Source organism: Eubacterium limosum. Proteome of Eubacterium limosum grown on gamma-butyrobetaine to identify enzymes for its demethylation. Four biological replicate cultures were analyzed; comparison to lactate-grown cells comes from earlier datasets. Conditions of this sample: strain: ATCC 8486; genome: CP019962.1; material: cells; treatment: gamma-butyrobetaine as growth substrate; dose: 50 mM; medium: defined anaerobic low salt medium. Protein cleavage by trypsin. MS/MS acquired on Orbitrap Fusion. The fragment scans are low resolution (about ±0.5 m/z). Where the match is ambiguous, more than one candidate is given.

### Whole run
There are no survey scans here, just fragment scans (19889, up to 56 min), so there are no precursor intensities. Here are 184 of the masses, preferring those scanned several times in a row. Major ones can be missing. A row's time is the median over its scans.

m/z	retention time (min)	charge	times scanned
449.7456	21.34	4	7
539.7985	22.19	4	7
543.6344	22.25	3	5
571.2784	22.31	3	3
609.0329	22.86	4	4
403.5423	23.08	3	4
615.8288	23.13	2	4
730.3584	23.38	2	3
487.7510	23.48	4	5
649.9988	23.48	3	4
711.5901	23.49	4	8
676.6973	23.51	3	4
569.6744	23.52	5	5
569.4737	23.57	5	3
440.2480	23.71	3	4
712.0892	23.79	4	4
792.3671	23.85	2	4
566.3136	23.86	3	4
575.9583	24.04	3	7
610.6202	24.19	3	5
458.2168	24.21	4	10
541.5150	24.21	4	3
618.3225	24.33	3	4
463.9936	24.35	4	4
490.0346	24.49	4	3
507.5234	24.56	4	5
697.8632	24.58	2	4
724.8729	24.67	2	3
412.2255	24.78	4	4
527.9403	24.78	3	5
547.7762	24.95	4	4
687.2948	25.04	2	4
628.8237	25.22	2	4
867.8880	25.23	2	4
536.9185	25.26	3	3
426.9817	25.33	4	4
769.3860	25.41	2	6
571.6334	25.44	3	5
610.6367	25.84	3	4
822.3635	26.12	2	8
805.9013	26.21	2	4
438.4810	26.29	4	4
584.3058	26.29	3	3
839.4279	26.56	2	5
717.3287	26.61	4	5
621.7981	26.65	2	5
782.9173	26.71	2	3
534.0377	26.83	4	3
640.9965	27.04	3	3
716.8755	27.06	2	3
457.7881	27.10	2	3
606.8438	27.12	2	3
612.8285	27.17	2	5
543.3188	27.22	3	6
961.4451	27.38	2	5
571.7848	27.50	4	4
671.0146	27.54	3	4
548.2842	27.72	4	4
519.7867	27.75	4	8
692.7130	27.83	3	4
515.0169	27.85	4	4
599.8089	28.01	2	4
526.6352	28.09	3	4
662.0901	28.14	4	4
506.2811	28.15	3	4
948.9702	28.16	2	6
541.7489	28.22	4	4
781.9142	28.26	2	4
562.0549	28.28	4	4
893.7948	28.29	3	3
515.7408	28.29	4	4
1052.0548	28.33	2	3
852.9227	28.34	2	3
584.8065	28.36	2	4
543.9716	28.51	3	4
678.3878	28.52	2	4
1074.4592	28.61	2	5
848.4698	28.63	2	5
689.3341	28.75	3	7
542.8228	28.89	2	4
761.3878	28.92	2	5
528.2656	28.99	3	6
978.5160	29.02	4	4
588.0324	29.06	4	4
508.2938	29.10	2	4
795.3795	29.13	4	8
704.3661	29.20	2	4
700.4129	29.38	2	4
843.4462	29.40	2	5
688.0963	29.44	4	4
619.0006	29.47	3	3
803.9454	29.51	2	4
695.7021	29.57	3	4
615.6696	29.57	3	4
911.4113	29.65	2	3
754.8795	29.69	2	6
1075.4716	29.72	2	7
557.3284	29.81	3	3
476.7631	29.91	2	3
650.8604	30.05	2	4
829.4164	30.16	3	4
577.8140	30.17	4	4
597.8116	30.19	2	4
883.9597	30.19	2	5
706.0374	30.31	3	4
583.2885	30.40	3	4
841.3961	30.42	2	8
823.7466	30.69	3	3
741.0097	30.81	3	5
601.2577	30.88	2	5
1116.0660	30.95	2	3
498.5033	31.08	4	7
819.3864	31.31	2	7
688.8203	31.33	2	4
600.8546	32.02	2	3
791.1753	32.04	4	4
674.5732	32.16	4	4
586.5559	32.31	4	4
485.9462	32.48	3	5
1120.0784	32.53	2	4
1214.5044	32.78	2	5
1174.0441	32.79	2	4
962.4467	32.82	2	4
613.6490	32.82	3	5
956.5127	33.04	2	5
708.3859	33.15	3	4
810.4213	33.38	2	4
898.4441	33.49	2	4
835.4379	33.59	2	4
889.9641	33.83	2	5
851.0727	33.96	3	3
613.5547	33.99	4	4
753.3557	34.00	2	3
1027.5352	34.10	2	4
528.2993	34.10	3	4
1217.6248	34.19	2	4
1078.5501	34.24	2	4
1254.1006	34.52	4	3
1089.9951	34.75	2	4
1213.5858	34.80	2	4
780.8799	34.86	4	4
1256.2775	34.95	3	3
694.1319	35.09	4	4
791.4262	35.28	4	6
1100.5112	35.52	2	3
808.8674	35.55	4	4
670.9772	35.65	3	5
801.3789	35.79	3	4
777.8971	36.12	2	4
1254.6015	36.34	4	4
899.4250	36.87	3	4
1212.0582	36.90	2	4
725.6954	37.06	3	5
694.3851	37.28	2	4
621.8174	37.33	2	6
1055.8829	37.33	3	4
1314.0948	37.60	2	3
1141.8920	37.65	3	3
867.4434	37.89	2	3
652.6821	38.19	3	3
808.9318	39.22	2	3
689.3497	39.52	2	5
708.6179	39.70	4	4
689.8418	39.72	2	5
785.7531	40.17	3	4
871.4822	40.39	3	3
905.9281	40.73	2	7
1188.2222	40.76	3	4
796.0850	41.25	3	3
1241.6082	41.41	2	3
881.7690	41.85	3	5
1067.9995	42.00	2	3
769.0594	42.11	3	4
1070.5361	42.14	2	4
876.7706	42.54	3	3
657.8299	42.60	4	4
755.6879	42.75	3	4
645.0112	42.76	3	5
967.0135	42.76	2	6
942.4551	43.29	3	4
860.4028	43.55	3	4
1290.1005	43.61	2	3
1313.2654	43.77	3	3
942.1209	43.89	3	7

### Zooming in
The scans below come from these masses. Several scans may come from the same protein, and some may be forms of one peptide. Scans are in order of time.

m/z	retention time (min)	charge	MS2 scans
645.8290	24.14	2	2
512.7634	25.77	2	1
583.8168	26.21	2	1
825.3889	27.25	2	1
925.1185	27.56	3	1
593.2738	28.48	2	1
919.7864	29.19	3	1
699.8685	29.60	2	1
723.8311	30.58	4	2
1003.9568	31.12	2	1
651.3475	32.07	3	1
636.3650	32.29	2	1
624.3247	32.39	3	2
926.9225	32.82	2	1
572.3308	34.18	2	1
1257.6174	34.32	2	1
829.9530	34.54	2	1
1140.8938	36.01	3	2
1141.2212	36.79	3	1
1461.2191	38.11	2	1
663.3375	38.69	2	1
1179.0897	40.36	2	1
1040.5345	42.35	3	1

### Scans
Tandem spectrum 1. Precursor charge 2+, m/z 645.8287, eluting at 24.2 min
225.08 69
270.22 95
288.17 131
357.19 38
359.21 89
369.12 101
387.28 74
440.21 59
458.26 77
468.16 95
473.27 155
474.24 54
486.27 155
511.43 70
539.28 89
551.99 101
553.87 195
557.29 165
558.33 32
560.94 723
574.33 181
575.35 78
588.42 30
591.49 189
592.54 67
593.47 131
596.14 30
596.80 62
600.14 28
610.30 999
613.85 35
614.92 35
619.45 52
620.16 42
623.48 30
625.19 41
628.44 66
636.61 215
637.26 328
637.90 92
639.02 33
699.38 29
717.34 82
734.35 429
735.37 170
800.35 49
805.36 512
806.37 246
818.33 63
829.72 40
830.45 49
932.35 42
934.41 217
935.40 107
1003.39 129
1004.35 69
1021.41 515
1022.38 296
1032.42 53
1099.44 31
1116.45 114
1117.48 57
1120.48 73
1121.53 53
Rank 1: VAVSEAC(cam)TNALR
Assignment confidence: 99%
Protein: ATP-binding protein (B2M23_11785, A0AAC9QUU1)
Fragment annotation: 560.94 y10^2, 1021.41 y9, 805.36 y7, 734.35 y6, 637.26 precursor-H2O^2, 1022.38 y9 iso1, 806.37 y7 iso1, 934.41 y8, 574.33 y5, 735.37 y6 iso1, 557.29 b6, 473.27 y4, 486.27 b5, 288.17 y2, 1003.39 b10, 1116.45 b11, 935.40 y8 iso1, 551.99 y10-H2O^2, 468.16 b5-H2O or y8^2, 270.22 b3, 539.28 b6-H2O, 359.21 y3, 717.34 b7, 575.35 y5 iso1, 458.26 a5, 1120.48 y10, 818.33 b8, 1117.48 b11 iso1, 474.24 y4 iso1, 1121.53 y10 iso1, 800.35 b8-H2O, 932.35 b9, 357.19 b4, 558.33 b6 iso1, 1099.44 b11-NH3, 699.38 b7-H2O

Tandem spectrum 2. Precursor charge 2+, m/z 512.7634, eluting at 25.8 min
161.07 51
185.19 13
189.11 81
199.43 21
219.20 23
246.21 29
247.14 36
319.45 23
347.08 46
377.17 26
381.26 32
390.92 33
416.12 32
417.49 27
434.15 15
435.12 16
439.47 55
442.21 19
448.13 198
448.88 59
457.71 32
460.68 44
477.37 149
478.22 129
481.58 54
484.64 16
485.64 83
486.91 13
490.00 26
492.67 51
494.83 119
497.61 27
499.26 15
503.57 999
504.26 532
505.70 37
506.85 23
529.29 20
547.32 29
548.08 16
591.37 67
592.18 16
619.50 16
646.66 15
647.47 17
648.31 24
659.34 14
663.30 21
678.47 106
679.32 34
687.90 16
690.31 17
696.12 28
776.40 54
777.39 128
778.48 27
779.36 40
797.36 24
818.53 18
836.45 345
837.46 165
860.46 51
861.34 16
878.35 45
Rank 1: GMGTSITMVK
Assignment confidence: 99%
Protein: ATP-binding protein (B2M23_11785, A0AAC9QUU1)
Fragment annotation: 503.57 precursor-H2O^2, 836.45 y8, 837.46 y8 iso1, 478.22 y4, 678.47 y6, 189.11 b2, 591.37 y5, 161.07 a2, 860.46 b9-H2O, 347.08 b4, 878.35 b9, 679.32 y6 iso1, 416.12 b5-H2O, 547.32 b6, 246.21 y2, 377.17 y3, 648.31 b7, 529.29 b6-H2O, 861.34 b9-H2O iso1, 592.18 y5 iso1, 434.15 b5

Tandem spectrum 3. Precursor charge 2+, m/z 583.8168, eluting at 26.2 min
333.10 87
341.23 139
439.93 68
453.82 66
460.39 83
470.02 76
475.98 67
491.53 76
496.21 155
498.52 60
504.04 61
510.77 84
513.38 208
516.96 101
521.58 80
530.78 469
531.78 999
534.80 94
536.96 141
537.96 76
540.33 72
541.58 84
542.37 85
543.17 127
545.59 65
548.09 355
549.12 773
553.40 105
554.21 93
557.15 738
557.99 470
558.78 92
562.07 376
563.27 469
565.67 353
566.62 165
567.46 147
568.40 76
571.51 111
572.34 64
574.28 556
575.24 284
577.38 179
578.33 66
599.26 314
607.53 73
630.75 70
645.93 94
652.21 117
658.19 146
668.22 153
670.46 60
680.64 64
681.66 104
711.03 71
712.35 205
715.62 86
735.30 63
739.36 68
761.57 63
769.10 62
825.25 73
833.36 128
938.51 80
Rank 1: not identified

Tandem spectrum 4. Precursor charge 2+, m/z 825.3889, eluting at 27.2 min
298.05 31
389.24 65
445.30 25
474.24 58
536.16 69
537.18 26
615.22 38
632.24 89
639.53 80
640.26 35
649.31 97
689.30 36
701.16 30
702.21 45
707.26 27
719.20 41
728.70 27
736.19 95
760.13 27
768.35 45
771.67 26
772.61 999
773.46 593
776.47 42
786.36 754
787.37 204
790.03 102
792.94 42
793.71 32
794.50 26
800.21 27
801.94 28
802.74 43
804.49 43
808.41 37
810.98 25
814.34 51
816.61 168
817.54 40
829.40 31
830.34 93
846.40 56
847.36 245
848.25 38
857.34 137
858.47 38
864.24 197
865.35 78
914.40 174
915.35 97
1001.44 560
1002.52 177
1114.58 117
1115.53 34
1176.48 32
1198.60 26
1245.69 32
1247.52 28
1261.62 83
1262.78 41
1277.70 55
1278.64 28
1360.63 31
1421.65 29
Rank 1: NNC(cam)FISGAPSQAIDR
Assignment confidence: 99%
Protein: Bacterial toxin RNase RnlA/LsoA DBD domain-containing protein (PTZ04_00430, A0ABT5UIH3)
Fragment annotation: 786.36 y7, 1001.44 y10, 847.36 b8-NH3, 787.37 y7 iso1, 864.24 b8, 1002.52 y10 iso1, 914.40 y9, 816.61 precursor-H2O^2, 857.34 y8, 1114.58 y11, 915.35 y9 iso1, 649.31 b5, 736.19 b6, 632.24 b5-NH3, 1261.62 y12, 865.35 b8 iso1, 536.16 b4, 474.24 y4, 846.40 b8-H2O, 1262.78 y12 iso1, 719.20 b6-NH3, 858.47 y8 iso1, 848.25 b8-NH3 iso1, 689.30 y6, 1115.53 y11 iso1, 1176.48 b11, 1360.63 b13, 1421.65 y13, 1247.52 b12, 537.18 b4 iso1

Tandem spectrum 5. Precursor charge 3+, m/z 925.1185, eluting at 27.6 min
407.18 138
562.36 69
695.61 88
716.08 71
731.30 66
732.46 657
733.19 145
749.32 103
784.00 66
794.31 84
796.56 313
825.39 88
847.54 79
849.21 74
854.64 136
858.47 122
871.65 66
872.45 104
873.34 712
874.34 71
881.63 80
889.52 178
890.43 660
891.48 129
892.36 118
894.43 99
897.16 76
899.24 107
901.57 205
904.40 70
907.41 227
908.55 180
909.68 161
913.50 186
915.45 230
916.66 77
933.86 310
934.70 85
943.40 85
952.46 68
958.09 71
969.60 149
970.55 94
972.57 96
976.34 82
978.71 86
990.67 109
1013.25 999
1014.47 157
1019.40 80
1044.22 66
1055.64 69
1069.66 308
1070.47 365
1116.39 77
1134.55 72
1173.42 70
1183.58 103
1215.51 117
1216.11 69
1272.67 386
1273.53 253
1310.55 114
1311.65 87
Rank 1: TQDYQISASSTKPPM(ox)AGISYGAENLK
Assignment confidence: 90%
Protein: NAD glycohydrolase translocation F5/8 type C domain-containing protein (B2M23_17595, A0AAC9QWY3)
Fragment annotation: 1013.25 y20^2, 890.43 y17^2 or b17^2, 732.46 y14^2, 1272.67 y24^2, 796.56 y15^2, 933.86 y18^2, 1069.66 y21^2, 907.41 b8, 889.52 b8-H2O, 969.60 y19^2, 1215.51 y23^2, 1310.55 b12, 990.67 b19^2, 749.32 b6, 1311.65 b12 iso1, 794.31 y7, 731.30 b6-H2O

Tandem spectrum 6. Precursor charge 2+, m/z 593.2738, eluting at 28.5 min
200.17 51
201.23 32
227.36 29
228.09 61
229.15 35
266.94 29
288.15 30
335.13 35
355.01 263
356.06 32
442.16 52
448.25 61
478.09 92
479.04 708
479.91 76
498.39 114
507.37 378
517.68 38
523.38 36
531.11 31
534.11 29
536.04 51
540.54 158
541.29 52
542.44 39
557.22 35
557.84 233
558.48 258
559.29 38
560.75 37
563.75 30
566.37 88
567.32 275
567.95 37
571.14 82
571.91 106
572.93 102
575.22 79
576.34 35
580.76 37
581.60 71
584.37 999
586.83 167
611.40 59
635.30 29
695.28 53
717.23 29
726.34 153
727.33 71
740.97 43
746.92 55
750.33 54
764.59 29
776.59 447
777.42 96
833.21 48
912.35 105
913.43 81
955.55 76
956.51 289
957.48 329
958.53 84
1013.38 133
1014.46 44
Rank 1: TATWDYIC(cam)R
Assignment confidence: 99%
Protein: Bacterial toxin RNase RnlA/LsoA DBD domain-containing protein (PTZ04_00430, A0ABT5UIH3)
Fragment annotation: 584.37 precursor-H2O^2, 507.37 y7^2, 726.34 y5, 1013.38 y7, 498.39 y7-H2O^2, 912.35 y6, 575.22 b5, 727.33 y5 iso1, 448.25 y3, 611.40 y4, 442.16 b4-H2O, 833.21 b7-H2O, 1014.46 y7 iso1, 335.13 y2, 576.34 b5 iso1, 557.22 b5-H2O

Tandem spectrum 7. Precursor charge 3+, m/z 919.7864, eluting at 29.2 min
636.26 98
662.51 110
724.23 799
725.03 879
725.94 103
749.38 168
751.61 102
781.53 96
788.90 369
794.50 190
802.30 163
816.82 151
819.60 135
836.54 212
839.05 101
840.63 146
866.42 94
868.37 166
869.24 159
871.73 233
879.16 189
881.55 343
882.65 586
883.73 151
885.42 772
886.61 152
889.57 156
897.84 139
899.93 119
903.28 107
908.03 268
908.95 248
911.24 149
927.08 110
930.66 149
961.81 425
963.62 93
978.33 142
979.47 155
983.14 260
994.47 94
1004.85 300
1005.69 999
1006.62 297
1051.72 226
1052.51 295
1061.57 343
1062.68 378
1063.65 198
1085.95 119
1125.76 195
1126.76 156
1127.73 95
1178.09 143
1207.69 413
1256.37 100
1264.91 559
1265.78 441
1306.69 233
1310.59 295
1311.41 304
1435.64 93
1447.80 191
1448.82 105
Against scan 5, the neutral mass is about 16.00 Da lighter. Recurring here: scan 5's b6, b12 and y7. Moved by the same mass, divided by the ion's charge: that scan's y14^2 to 724.23, y15^2 to 788.90, y19^2 to 961.81, y20^2 to 1004.85, y21^2 to 1061.57.
Rank 1: TQDYQISASSTKPPMAGISYGAENLK
Assignment confidence: 99%
Protein: NAD glycohydrolase translocation F5/8 type C domain-containing protein (B2M23_17595, A0AAC9QWY3)
Fragment annotation: 724.23 y14^2, 882.65 y17^2 or b17^2, 1264.91 y24^2, 961.81 y19^2, 788.90 y15^2, 881.55 y8, 1061.57 y21^2, 1311.41 b12 iso1, 1004.85 y20^2, 1310.59 b12, 1051.72 y10, 836.54 b7, 1125.76 y22^2, 1447.80 y14, 794.50 y7, 749.38 b6, 889.57 b8-H2O, 1448.82 y14 iso1, 839.05 y16^2, 636.26 b5, 994.47 b9 or y9

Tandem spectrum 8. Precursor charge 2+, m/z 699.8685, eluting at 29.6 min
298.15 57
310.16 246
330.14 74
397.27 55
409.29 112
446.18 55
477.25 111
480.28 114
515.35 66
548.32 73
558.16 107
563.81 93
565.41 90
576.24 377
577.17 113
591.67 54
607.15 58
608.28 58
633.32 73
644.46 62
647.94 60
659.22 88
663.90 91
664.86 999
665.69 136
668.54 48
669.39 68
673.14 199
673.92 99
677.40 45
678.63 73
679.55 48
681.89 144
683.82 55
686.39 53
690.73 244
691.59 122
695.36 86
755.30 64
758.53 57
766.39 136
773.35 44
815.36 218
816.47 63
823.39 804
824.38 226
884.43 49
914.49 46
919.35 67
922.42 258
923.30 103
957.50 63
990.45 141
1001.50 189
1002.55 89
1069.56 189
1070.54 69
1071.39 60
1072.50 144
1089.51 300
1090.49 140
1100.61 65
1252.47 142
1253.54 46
Rank 1: TDIFVGASQAVYK
Assignment confidence: 99%
Protein: Ppx/GppA phosphatase family protein (PTZ04_09785, A0ABT5UNN7)
Fragment annotation: 823.39 y8, 576.24 b5, 1089.51 b11, 922.42 y9, 310.16 y2, 690.73 precursor-H2O^2, 824.38 y8 iso1, 1069.56 y10, 1072.50 b11-NH3, 1252.47 b12, 990.45 b10, 1090.49 b11 iso1, 766.39 y7, 480.28 y4, 577.17 b5 iso1, 409.29 y3, 477.25 b4, 558.16 b5-H2O, 923.30 y9 iso1, 695.36 y6, 330.14 b3, 633.32 b6, 548.32 a5, 1070.54 y10 iso1, 919.35 b9, 608.28 y5, 686.39 b7-H2O, 1253.54 b12 iso1, 677.40 y6-H2O, 773.35 b8-H2O

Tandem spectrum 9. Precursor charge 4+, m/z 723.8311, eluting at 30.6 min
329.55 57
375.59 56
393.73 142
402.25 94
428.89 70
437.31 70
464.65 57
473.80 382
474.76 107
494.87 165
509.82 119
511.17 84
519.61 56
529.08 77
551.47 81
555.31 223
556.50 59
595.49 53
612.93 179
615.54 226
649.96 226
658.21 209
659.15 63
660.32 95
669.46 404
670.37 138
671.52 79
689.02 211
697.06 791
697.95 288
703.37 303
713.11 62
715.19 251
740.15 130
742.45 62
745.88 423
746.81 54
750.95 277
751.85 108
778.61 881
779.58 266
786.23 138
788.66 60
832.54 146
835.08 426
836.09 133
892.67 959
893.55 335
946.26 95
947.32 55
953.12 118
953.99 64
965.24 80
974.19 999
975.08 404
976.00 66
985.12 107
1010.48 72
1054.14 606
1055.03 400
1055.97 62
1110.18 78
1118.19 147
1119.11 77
Rank 1: HGC(cam)SSEQC(cam)YDLYYQLDQDKLTIR
Assignment confidence: 99%
Protein: ATP-binding protein (B2M23_11785, A0AAC9QUU1)
Fragment annotation: 974.19 y15^2, 892.67 y14^2, 778.61 y12^2, 697.06 y11^2, 1054.14 y16^2, 835.08 y13^2, 745.88 y17^3, 669.46 b11^2, 473.80 b8^2, 703.37 y16^3, 750.95 b12^2, 649.96 y15^3, 615.54 y10^2, 555.31 b9^2, 658.21 b6, 612.93 b10^2, 494.87 y8^2, 1118.19 y17^2, 832.54 b13^2, 393.73 b7^2, 786.23 b7, 953.12 b15^2, 660.32 b11-H2O^2, 946.26 b8, 511.17 b5-H2O, 529.08 b5, 1010.48 b16^2, 437.31 y7^2, 659.15 b6 iso1, 329.55 b6^2, 947.32 b8 iso1, 595.49 y14^3

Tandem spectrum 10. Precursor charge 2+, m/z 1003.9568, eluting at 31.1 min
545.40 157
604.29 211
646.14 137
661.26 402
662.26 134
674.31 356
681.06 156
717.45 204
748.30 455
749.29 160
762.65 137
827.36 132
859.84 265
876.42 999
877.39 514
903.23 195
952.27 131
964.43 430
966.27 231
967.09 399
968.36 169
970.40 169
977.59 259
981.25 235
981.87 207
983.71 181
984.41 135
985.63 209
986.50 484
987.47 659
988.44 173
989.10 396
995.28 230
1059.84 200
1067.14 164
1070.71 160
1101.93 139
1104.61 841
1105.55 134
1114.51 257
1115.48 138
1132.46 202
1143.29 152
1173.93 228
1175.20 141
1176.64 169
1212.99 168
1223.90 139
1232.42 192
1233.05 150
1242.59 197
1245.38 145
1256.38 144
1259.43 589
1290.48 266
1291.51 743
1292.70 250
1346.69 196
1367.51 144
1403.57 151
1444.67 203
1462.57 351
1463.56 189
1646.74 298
Rank 1: DNSLDTAWVEGASGSGVGER
Assignment confidence: 90%
Protein: NAD glycohydrolase translocation F5/8 type C domain-containing protein (B2M23_17595, A0AAC9QWY3)
Fragment annotation: 876.42 y10, 1104.61 y12, 1259.43 b12, 877.39 y10 iso1, 748.30 y8, 661.26 y7, 1462.57 y15, 1646.74 b17, 1290.48 y13, 1114.51 b10-NH3, 604.29 y6, 717.45 b7, 1444.67 y15-H2O, 1242.59 b12-NH3, 1346.69 b13, 903.23 b8, 1463.56 y15 iso1, 749.29 y8 iso1, 545.40 b5, 1403.57 b14, 1115.48 b10-NH3 iso1, 646.14 b6, 984.41 b9-H2O, 1105.55 y12 iso1, 662.26 y7 iso1

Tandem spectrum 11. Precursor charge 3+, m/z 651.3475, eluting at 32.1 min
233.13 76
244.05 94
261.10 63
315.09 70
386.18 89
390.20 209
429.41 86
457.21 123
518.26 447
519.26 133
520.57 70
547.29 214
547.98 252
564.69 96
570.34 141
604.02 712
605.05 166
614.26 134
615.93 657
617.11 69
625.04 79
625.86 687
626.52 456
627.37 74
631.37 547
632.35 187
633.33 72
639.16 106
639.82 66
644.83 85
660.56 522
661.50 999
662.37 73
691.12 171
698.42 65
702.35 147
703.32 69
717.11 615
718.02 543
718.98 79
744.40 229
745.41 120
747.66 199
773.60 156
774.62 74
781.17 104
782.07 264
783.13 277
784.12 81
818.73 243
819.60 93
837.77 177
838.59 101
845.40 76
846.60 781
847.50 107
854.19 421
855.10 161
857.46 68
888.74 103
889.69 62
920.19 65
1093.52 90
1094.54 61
Rank 1: LFEQLAPLHGIQEDVSR
Assignment confidence: 98%
Protein: Ppx/GppA phosphatase family protein (PTZ04_09785, A0ABT5UNN7)
Fragment annotation: 661.50 y12^2, 846.60 y15^2, 625.86 y11^2, 631.37 b5, 518.26 b4, 782.07 y14^2, 390.20 b3, 632.35 b5 iso1, 702.35 b6, 519.26 b4 iso1, 233.13 a2, 703.32 b6 iso1, 920.19 y16^2, 261.10 b2

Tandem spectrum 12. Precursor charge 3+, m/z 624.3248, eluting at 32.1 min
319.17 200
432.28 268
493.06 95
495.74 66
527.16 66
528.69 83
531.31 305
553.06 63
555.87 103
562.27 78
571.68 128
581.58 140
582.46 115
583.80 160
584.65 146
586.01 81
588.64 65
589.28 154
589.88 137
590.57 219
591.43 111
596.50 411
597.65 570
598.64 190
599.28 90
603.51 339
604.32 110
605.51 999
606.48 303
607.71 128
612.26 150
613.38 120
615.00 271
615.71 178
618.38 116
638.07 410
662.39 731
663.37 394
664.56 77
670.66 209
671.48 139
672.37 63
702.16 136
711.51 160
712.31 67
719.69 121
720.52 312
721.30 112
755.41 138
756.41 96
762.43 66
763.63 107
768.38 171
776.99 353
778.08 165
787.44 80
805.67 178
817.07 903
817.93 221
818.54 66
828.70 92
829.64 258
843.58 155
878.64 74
Rank 1: NALFHANLDNVMVIGSR
Assignment confidence: 99%
Protein: Bacterial toxin RNase RnlA/LsoA DBD domain-containing protein (PTZ04_00430, A0ABT5UIH3)
Fragment annotation: 605.51 b11^2, 662.39 y6, 596.50 b11-H2O^2, 663.37 y6 iso1, 776.99 b14^2, 720.52 b13^2, 531.31 y5, 432.28 y4, 319.17 y3, 805.67 b15^2, 768.38 b7, 711.51 b13-H2O^2, 843.58 y15^2, 618.38 precursor-H2O^3, 555.87 b10^2, 495.74 y9^2

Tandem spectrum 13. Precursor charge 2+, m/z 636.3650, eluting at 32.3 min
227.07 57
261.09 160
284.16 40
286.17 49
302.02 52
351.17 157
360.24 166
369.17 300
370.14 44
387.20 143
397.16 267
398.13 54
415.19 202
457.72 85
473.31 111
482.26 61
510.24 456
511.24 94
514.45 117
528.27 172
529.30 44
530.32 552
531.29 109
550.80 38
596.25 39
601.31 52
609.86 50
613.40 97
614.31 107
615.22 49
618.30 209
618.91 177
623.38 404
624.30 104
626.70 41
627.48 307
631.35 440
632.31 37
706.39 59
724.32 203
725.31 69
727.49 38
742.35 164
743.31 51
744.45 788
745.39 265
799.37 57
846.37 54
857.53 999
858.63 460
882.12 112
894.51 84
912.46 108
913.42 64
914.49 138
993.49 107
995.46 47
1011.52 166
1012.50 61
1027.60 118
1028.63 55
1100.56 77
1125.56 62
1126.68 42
Rank 1: EDGILLTGLVNK
Assignment confidence: 99%
Protein: DRTGG domain-containing protein (B2M23_11890, A0AAC9W3E9)
Fragment annotation: 857.53 y8, 744.45 y7, 530.32 y5, 858.63 y8 iso1, 510.24 b5-H2O, 631.35 y6, 623.38 b6-H2O, 627.48 precursor-H2O^2, 397.16 b4-H2O, 745.39 y7 iso1, 724.32 b7-H2O, 415.19 b4, 528.27 b5, 360.24 y3, 1011.52 b10, 742.35 b7, 261.09 y2, 387.20 a4, 1027.60 y10, 514.45 y10^2, 473.31 y4, 531.29 y5 iso1, 912.46 b9, 614.31 y6-NH3, 993.49 b10-H2O, 624.30 b6-H2O iso1, 613.40 y6-H2O, 511.24 b5-H2O iso1, 894.51 b9-H2O, 725.31 b7-H2O iso1, 913.42 b9 iso1, 1125.56 b11, 1012.50 b10 iso1, 227.07 b2-H2O, 799.37 b8, 1028.63 y10 iso1, 302.02 b3, 743.31 b7 iso1, 615.22 y6-NH3 iso1, 529.30 b5 iso1, 1126.68 b11 iso1, 284.16 b3-H2O, 727.49 y7-NH3, 632.31 y6 iso1

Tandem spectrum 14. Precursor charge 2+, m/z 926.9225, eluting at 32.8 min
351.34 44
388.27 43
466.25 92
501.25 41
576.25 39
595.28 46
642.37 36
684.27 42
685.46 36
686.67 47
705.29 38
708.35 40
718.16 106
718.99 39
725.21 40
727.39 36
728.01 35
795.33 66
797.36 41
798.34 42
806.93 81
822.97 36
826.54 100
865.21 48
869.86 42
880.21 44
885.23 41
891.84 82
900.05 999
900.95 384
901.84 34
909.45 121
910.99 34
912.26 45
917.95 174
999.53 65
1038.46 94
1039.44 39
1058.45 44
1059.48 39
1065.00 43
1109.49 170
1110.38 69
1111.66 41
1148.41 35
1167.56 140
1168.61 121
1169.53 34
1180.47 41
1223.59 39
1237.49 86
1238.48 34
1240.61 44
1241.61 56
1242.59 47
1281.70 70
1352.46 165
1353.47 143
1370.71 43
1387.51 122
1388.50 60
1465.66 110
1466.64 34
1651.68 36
Rank 1: NSWLDGAANESLEN(deam)GFK
Assignment confidence: 95%
Protein: Bacterial toxin RNase RnlA/LsoA DBD domain-containing protein (PTZ04_00430, A0ABT5UIH3)
Fragment annotation: 917.95 precursor-H2O^2, 1109.49 y10, 1352.46 y13, 1353.47 y13 iso1, 1387.51 b13, 1465.66 y14, 826.54 y15^2, 1038.46 y9, 466.25 y4, 1237.49 y12, 1110.38 y10 iso1, 795.33 y7, 1388.50 b13 iso1, 1241.61 b12-NH3, 1242.59 b12-NH3 iso1, 595.28 y5, 912.26 b9-NH3, 1240.61 b12-H2O, 1058.45 b10, 388.27 b3, 798.34 b8-NH3, 869.86 y16^2, 797.36 b8-H2O, 1180.47 y11, 501.25 b4, 708.35 y6, 1039.44 y9 iso1, 1651.68 y15, 727.39 b7-NH3, 1238.48 y12 iso1, 1466.64 y14 iso1

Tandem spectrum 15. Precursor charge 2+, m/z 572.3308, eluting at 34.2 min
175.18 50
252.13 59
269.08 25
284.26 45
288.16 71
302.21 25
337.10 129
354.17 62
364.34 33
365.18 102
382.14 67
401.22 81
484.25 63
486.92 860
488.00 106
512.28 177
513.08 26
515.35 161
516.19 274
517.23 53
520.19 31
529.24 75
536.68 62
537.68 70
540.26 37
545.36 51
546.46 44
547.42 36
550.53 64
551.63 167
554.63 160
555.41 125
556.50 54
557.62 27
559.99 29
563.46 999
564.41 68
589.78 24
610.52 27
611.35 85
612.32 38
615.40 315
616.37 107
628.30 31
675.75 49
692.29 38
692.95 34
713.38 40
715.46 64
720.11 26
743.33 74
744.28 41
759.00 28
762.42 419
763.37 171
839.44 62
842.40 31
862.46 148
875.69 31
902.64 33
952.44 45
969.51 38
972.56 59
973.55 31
Rank 1: NGPIFVDLIR
Assignment confidence: 99%
Protein: Ppx/GppA phosphatase family protein (PTZ04_09785, A0ABT5UNN7)
Fragment annotation: 563.46 precursor-H2O^2, 486.92 y8^2, 762.42 y6, 615.40 y5, 516.19 y4, 512.28 b5-NH3, 763.37 y6 iso1, 515.35 y9^2, 616.37 y5 iso1, 365.18 b4-NH3, 611.35 b6-NH3, 401.22 y3, 529.24 b5, 743.33 b7, 288.16 y2, 382.14 b4, 354.17 a4, 839.44 b8-NH3, 972.56 y8, 252.13 b3-NH3, 517.23 y4 iso1, 175.18 y1, 952.44 b9-NH3, 744.28 b7 iso1, 612.32 b6-NH3 iso1, 969.51 b9, 973.55 y8 iso1, 628.30 b6, 269.08 b3

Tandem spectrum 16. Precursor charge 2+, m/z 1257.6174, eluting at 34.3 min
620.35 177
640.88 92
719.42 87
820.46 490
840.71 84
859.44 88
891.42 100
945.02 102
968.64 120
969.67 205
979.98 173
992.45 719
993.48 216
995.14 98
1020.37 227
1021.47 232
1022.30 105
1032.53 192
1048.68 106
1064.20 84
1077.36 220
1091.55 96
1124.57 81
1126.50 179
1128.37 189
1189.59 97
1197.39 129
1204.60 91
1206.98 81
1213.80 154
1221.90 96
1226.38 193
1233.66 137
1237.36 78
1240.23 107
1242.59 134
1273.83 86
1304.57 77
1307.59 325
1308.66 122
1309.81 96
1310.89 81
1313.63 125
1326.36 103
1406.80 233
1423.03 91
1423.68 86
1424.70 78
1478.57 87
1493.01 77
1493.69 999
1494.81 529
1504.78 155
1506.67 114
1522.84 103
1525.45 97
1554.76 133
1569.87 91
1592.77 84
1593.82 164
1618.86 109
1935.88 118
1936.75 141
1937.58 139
Rank 1: YSLQDSDLVSVDTVTATVGSETAR
Assignment confidence: 90%
Protein: Protein-export membrane protein SecF (secF, A0AAC9W2F0)
Fragment annotation: 1493.69 y15, 992.45 y10, 1494.81 y15 iso1, 820.46 y8, 1307.59 y13, 1406.80 y14, 1021.47 b9, 620.35 y6, 1504.78 b14-H2O, 1308.66 y13 iso1, 1022.30 b9 iso1, 1522.84 b14, 891.42 y9, 1189.59 b11-H2O, 1091.55 y11, 719.42 y7, 1423.68 b13, 1592.77 y16, 1424.70 b13 iso1, 1304.57 b12-H2O

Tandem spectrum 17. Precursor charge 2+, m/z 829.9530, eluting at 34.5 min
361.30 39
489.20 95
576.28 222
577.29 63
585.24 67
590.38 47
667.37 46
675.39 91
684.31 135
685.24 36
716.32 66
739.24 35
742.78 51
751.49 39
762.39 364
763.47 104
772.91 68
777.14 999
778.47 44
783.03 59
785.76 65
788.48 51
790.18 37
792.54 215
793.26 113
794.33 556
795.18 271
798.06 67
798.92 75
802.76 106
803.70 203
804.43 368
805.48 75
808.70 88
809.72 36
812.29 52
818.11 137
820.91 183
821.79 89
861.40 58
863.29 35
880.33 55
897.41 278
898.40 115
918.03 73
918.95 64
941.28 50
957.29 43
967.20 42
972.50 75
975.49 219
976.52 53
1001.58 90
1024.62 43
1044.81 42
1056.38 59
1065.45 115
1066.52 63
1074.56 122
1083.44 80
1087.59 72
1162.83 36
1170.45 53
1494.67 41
Rank 1: DINELVNVSVSQTLK
Assignment confidence: 99%
Protein: Protein-export membrane protein SecF (secF, A0AAC9W2F0)
Fragment annotation: 762.39 y7, 897.41 b8, 576.28 y5, 975.49 y9, 820.91 precursor-H2O^2, 684.31 b6, 1074.56 y10, 898.40 b8 iso1, 1065.45 b10-H2O, 763.47 y7 iso1, 489.20 y4, 675.39 y6, 1083.44 b10, 585.24 b5, 577.29 y5 iso1, 861.40 y8, 880.33 b8-NH3, 976.52 y9 iso1, 667.37 b6-NH3, 1494.67 b14-H2O, 361.30 y3, 685.24 b6 iso1

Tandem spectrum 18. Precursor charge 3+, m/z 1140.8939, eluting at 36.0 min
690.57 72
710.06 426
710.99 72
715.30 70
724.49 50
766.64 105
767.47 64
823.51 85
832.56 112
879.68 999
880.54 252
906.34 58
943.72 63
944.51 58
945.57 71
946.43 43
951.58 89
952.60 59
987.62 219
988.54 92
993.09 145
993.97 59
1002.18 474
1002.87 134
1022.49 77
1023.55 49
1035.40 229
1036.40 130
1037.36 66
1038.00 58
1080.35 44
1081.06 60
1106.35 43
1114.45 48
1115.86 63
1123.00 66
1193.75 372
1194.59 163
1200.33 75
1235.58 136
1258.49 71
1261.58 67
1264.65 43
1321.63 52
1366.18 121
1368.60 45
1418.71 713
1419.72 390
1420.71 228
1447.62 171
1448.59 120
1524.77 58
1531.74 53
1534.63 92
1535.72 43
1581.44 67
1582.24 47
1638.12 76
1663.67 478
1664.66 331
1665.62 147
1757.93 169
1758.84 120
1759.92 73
Rank 1: VEDRGEGYEPESVSEPELPGNQAGGFGLFIIK
Assignment confidence: 99%
Protein: ATP-binding protein (B2M23_11785, A0AAC9QUU1)
Fragment annotation: 879.68 y17^2, 1418.71 y14, 1663.67 b15, 1002.18 b18^2, 710.06 y14^2, 1419.72 y14 iso1, 1193.75 y23^2, 1664.66 b15 iso1, 1035.40 b9, 987.62 y19^2, 1447.62 b13, 1757.93 y17, 993.09 b18-H2O^2, 1235.58 b23^2, 1036.40 b9 iso1, 1366.18 b26^2, 1758.84 y17 iso1, 1448.59 b13 iso1, 832.56 b15^2, 766.64 y15^2, 1534.63 b14, 951.58 y9, 823.51 b15-H2O^2, 1022.49 y10, 690.57 y6, 945.57 b17^2, 1581.44 b30^2, 1261.58 b11, 1081.06 y21^2, 952.60 y9 iso1, 906.34 b8, 1524.77 b29^2, 1531.74 y15, 1321.63 y13, 1023.55 y10 iso1, 1114.45 b10-H2O, 1535.72 b14 iso1, 1264.65 y12

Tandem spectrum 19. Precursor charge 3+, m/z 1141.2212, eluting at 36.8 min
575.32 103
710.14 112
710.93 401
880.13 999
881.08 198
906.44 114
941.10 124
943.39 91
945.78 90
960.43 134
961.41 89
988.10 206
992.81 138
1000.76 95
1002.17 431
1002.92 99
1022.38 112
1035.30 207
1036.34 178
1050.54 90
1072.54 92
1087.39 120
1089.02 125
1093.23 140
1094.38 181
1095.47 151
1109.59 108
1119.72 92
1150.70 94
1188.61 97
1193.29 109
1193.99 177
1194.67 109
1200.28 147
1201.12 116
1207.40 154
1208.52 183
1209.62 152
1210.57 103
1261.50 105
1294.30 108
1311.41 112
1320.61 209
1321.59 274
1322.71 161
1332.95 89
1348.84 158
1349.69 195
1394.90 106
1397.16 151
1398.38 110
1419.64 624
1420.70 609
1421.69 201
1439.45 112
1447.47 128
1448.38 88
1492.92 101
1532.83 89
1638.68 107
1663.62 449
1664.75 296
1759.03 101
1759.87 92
Against scan 18, the neutral mass is about 0.98 Da heavier. Shared peaks include scan 18's b13, b15, b17^2, b18^2, y10, y17^2, y19^2 and y23^2.
Rank 1: VEDRGEGYEPESVSEPELPGN(deam)QAGGFGLFIIK
Assignment confidence: 80%
Also possible: VEDRGEGYEPESVSEPELPGNQ(deam)AGGFGLFIIK [5%]
Same sequence; the site is what is uncertain.
Protein: ATP-binding protein (B2M23_11785, A0AAC9QUU1)
Fragment annotation for the leading candidate: 880.13 y17^2, 1419.64 y14, 1420.70 y14 iso1, 1663.62 b15, 1002.17 b18^2, 1664.75 b15 iso1, 1035.30 b9, 988.10 y19^2, 1193.99 y23^2, 1447.47 b13, 906.44 b8, 1022.38 y10, 1638.68 b31^2, 1394.90 b27^2, 1261.50 b11, 1759.03 y17, 1150.70 y11, 1759.87 y17 iso1, 1050.54 b19^2, 945.78 b17^2, 1532.83 y15, 1448.38 b13 iso1

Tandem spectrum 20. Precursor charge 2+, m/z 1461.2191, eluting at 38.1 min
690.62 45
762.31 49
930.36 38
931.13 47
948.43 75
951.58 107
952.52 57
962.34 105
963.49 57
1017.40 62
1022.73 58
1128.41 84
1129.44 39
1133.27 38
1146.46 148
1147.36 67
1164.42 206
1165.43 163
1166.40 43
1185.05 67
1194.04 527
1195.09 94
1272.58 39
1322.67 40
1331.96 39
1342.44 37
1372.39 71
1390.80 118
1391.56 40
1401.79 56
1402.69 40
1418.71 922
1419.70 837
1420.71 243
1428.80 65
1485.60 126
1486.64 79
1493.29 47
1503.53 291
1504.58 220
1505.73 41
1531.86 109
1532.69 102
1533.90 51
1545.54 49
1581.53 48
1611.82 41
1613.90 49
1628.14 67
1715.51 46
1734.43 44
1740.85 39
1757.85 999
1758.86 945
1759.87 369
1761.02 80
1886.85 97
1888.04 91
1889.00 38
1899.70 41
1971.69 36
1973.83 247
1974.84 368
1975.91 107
Compared with scan 18, the neutral mass is about 499.24 Da lighter. The peaks in common include scan 18's y6, y9, y10, y14, y15, y17 and y23^2. Moved by the same mass: scan 18's b11 to 762.31 (b7 here), b13 to 948.43 (b9 here), b15 to 1164.42 (b11 here).
Rank 1: GEGYEPESVSEPELPGNQAGGFGLFIIK
Assignment confidence: 90%
Protein: ATP-binding protein (B2M23_11785, A0AAC9QUU1)
Fragment annotation: 1757.85 y17, 1758.86 y17 iso1, 1418.71 y14, 1419.70 y14 iso1, 1194.04 y23^2, 1974.84 y19 iso1, 1503.53 b14, 1973.83 y19, 1504.58 b14 iso1, 1164.42 b11, 1165.43 b11 iso1, 1146.46 b11-H2O, 1485.60 b14-H2O, 1531.86 y15, 951.58 y9, 1532.69 y15 iso1, 1886.85 y18, 1888.04 y18 iso1, 1486.64 b14-H2O iso1, 948.43 b9, 1372.39 b13-H2O, 1147.36 b11-H2O iso1, 1017.40 b10-H2O, 1022.73 y10, 952.52 y9 iso1, 1401.79 y14-NH3, 762.31 b7, 690.62 y6, 1899.70 b18, 1402.69 y14-NH3 iso1, 1740.85 y17-NH3, 930.36 b9-H2O

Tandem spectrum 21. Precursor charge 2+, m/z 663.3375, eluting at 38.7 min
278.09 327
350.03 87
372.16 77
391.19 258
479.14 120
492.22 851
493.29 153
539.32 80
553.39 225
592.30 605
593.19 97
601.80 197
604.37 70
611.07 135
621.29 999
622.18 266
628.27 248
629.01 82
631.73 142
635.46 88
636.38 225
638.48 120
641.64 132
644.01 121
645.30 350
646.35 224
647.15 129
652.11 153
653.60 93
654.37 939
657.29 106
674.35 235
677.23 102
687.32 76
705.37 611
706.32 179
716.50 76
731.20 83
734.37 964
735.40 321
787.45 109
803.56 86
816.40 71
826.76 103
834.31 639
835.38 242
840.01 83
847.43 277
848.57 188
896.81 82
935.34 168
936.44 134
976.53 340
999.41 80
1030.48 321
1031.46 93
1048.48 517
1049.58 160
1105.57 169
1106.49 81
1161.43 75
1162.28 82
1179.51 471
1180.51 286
Rank 1: GYEELIETLMK
Assignment confidence: 99%
Protein: Bacterial toxin RNase RnlA/LsoA DBD domain-containing protein (PTZ04_00430, A0ABT5UIH3)
Fragment annotation: 621.29 y5, 734.37 y6, 654.37 precursor-H2O^2, 492.22 y4, 834.31 b7, 705.37 b6, 592.30 b5, 1048.48 b9, 1179.51 b10, 976.53 y8, 278.09 y2, 1030.48 b9-H2O, 735.40 y6 iso1, 1180.51 b10 iso1, 847.43 y7, 622.18 y5 iso1, 391.19 y3, 835.38 b7 iso1, 553.39 y9^2, 848.57 y7 iso1, 706.32 b6 iso1, 1105.57 y9, 935.34 b8, 1049.58 b9 iso1, 493.29 y4 iso1, 479.14 b4, 593.19 b5 iso1, 1031.46 b9-H2O iso1, 350.03 b3, 1106.49 y9 iso1, 687.32 b6-H2O, 716.50 y6-H2O, 1161.43 b10-H2O, 816.40 b7-H2O, 604.37 y5-NH3

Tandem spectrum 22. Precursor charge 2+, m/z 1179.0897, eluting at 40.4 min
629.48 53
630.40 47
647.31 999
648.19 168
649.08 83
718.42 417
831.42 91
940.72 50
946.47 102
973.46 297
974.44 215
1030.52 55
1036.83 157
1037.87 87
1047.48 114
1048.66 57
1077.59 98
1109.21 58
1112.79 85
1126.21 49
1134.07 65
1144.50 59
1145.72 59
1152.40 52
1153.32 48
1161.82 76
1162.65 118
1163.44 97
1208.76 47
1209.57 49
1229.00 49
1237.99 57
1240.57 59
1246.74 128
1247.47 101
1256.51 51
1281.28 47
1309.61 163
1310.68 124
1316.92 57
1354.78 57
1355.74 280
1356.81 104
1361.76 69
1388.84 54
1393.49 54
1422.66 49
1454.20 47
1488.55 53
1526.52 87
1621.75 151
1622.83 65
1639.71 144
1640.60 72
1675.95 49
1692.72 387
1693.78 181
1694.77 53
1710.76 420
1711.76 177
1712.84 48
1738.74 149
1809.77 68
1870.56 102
Rank 1: IATVYASNDLFDTDLAPLFDR
Assignment confidence: 99%
Protein: Bacterial toxin RNase RnlA/LsoA DBD domain-containing protein (PTZ04_00430, A0ABT5UIH3)
Fragment annotation: 647.31 y5, 1710.76 b16, 718.42 y6, 1692.72 b16-H2O, 1711.76 b16 iso1, 648.19 y5 iso1, 1309.61 y11, 1621.75 b15-H2O, 1738.74 y15, 1639.71 b15, 1162.65 y10, 1047.48 y9, 946.47 y8, 831.42 y7, 1526.52 b14, 1640.60 b15 iso1, 1809.77 y16, 1144.50 y10-H2O, 1048.66 y9 iso1, 1422.66 y12

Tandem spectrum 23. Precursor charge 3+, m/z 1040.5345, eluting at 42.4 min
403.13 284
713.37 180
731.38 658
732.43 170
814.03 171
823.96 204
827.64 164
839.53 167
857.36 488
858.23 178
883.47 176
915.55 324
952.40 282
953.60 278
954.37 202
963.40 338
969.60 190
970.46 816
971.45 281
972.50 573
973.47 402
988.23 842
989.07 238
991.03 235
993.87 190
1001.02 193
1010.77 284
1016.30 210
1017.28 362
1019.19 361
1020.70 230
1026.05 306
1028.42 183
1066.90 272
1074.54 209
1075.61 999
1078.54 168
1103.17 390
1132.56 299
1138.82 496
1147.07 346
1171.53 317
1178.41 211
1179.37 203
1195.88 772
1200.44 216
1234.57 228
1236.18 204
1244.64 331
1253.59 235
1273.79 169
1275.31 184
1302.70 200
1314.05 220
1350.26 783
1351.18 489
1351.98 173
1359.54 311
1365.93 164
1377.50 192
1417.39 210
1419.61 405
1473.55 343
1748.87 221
Rank 1: TTGIEIEIIPGETEAAMDYLGAINTIDIR
Assignment confidence: 90%
Protein: Ppx/GppA phosphatase family protein (PTZ04_09785, A0ABT5UNN7)
Fragment annotation: 1075.61 y20^2, 970.46 b9, 1350.26 b26-H2O^2, 731.38 y6, 972.50 y9, 1138.82 b22^2, 857.36 b8, 973.47 y9 iso1, 1103.17 b21^2, 1473.55 b28^2, 915.55 y8, 1359.54 b26^2, 1132.56 y21^2, 403.13 y3, 952.40 b9-H2O, 971.45 b9 iso1, 1253.59 b12, 1074.54 b20^2, 1302.70 b25^2, 713.37 y6-H2O, 858.23 b8 iso1, 883.47 y16^2, 732.43 y6 iso1

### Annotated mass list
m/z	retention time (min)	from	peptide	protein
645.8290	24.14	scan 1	VAVSEAC(cam)TNALR	ATP-binding protein (A0AAC9QUU1)
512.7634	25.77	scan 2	GMGTSITMVK	ATP-binding protein (A0AAC9QUU1)
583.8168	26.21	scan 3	unlabelled	-
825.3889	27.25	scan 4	NNC(cam)FISGAPSQAIDR	Bacterial toxin RNase RnlA/LsoA DBD domain-containing protein (A0ABT5UIH3)
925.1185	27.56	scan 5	TQDYQISASSTKPPM(ox)AGISYGAENLK	NAD glycohydrolase translocation F5/8 type C domain-containing protein (A0AAC9QWY3)
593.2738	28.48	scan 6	TATWDYIC(cam)R	Bacterial toxin RNase RnlA/LsoA DBD domain-containing protein (A0ABT5UIH3)
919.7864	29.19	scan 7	TQDYQISASSTKPPMAGISYGAENLK	NAD glycohydrolase translocation F5/8 type C domain-containing protein (A0AAC9QWY3)
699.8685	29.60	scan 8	TDIFVGASQAVYK	Ppx/GppA phosphatase family protein (A0ABT5UNN7)
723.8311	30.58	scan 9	HGC(cam)SSEQC(cam)YDLYYQLDQDKLTIR	ATP-binding protein (A0AAC9QUU1)
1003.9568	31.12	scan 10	DNSLDTAWVEGASGSGVGER	NAD glycohydrolase translocation F5/8 type C domain-containing protein (A0AAC9QWY3)
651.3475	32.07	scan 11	LFEQLAPLHGIQEDVSR	Ppx/GppA phosphatase family protein (A0ABT5UNN7)
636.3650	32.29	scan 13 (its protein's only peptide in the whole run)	EDGILLTGLVNK	DRTGG domain-containing protein (A0AAC9W3E9) (rests on one peptide)
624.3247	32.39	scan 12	NALFHANLDNVMVIGSR	Bacterial toxin RNase RnlA/LsoA DBD domain-containing protein (A0ABT5UIH3)
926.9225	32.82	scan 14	NSWLDGAANESLEN(deam)GFK	Bacterial toxin RNase RnlA/LsoA DBD domain-containing protein (A0ABT5UIH3)
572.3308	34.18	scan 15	NGPIFVDLIR	Ppx/GppA phosphatase family protein (A0ABT5UNN7)
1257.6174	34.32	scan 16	YSLQDSDLVSVDTVTATVGSETAR	secF
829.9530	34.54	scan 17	DINELVNVSVSQTLK	secF
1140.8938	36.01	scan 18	VEDRGEGYEPESVSEPELPGNQAGGFGLFIIK	ATP-binding protein (A0AAC9QUU1)
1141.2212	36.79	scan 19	VEDRGEGYEPESVSEPELPGN(deam)QAGGFGLFIIK (site uncertain)	ATP-binding protein (A0AAC9QUU1)
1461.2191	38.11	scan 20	GEGYEPESVSEPELPGNQAGGFGLFIIK	ATP-binding protein (A0AAC9QUU1)
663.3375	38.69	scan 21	GYEELIETLMK	Bacterial toxin RNase RnlA/LsoA DBD domain-containing protein (A0ABT5UIH3)
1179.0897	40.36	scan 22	IATVYASNDLFDTDLAPLFDR	Bacterial toxin RNase RnlA/LsoA DBD domain-containing protein (A0ABT5UIH3)
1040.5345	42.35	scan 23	TTGIEIEIIPGETEAAMDYLGAINTIDIR	Ppx/GppA phosphatase family protein (A0ABT5UNN7)

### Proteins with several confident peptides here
- Scans 1, 2, 9, 18, 19 and 20: 5 peptides of ATP-binding protein (B2M23_11785, A0AAC9QUU1). These scans cover residues 54-120 and 133-142 of its 146 residues.
- Scans 4, 6, 12, 14, 21 and 22: 6 peptides of Bacterial toxin RNase RnlA/LsoA DBD domain-containing protein (PTZ04_00430, A0ABT5UIH3). These scans cover residues 40-54, 78-88, 123-143, 299-324 and 491-507 of its 537 residues.
- Scans 5, 7 and 10: 2 peptides of NAD glycohydrolase translocation F5/8 type C domain-containing protein (B2M23_17595, A0AAC9QWY3). These scans cover residues 118-163 of its 265 residues.
- Scans 8, 11, 15 and 23: 4 peptides of Ppx/GppA phosphatase family protein (PTZ04_09785, A0ABT5UNN7). These scans cover residues 90-99, 101-129, 265-277 and 343-359 of its 509 residues.
- Scans 16 and 17: 2 peptides of Protein-export membrane protein SecF (secF, A0AAC9W2F0). These scans cover residues 105-128 and 216-230 of its 314 residues.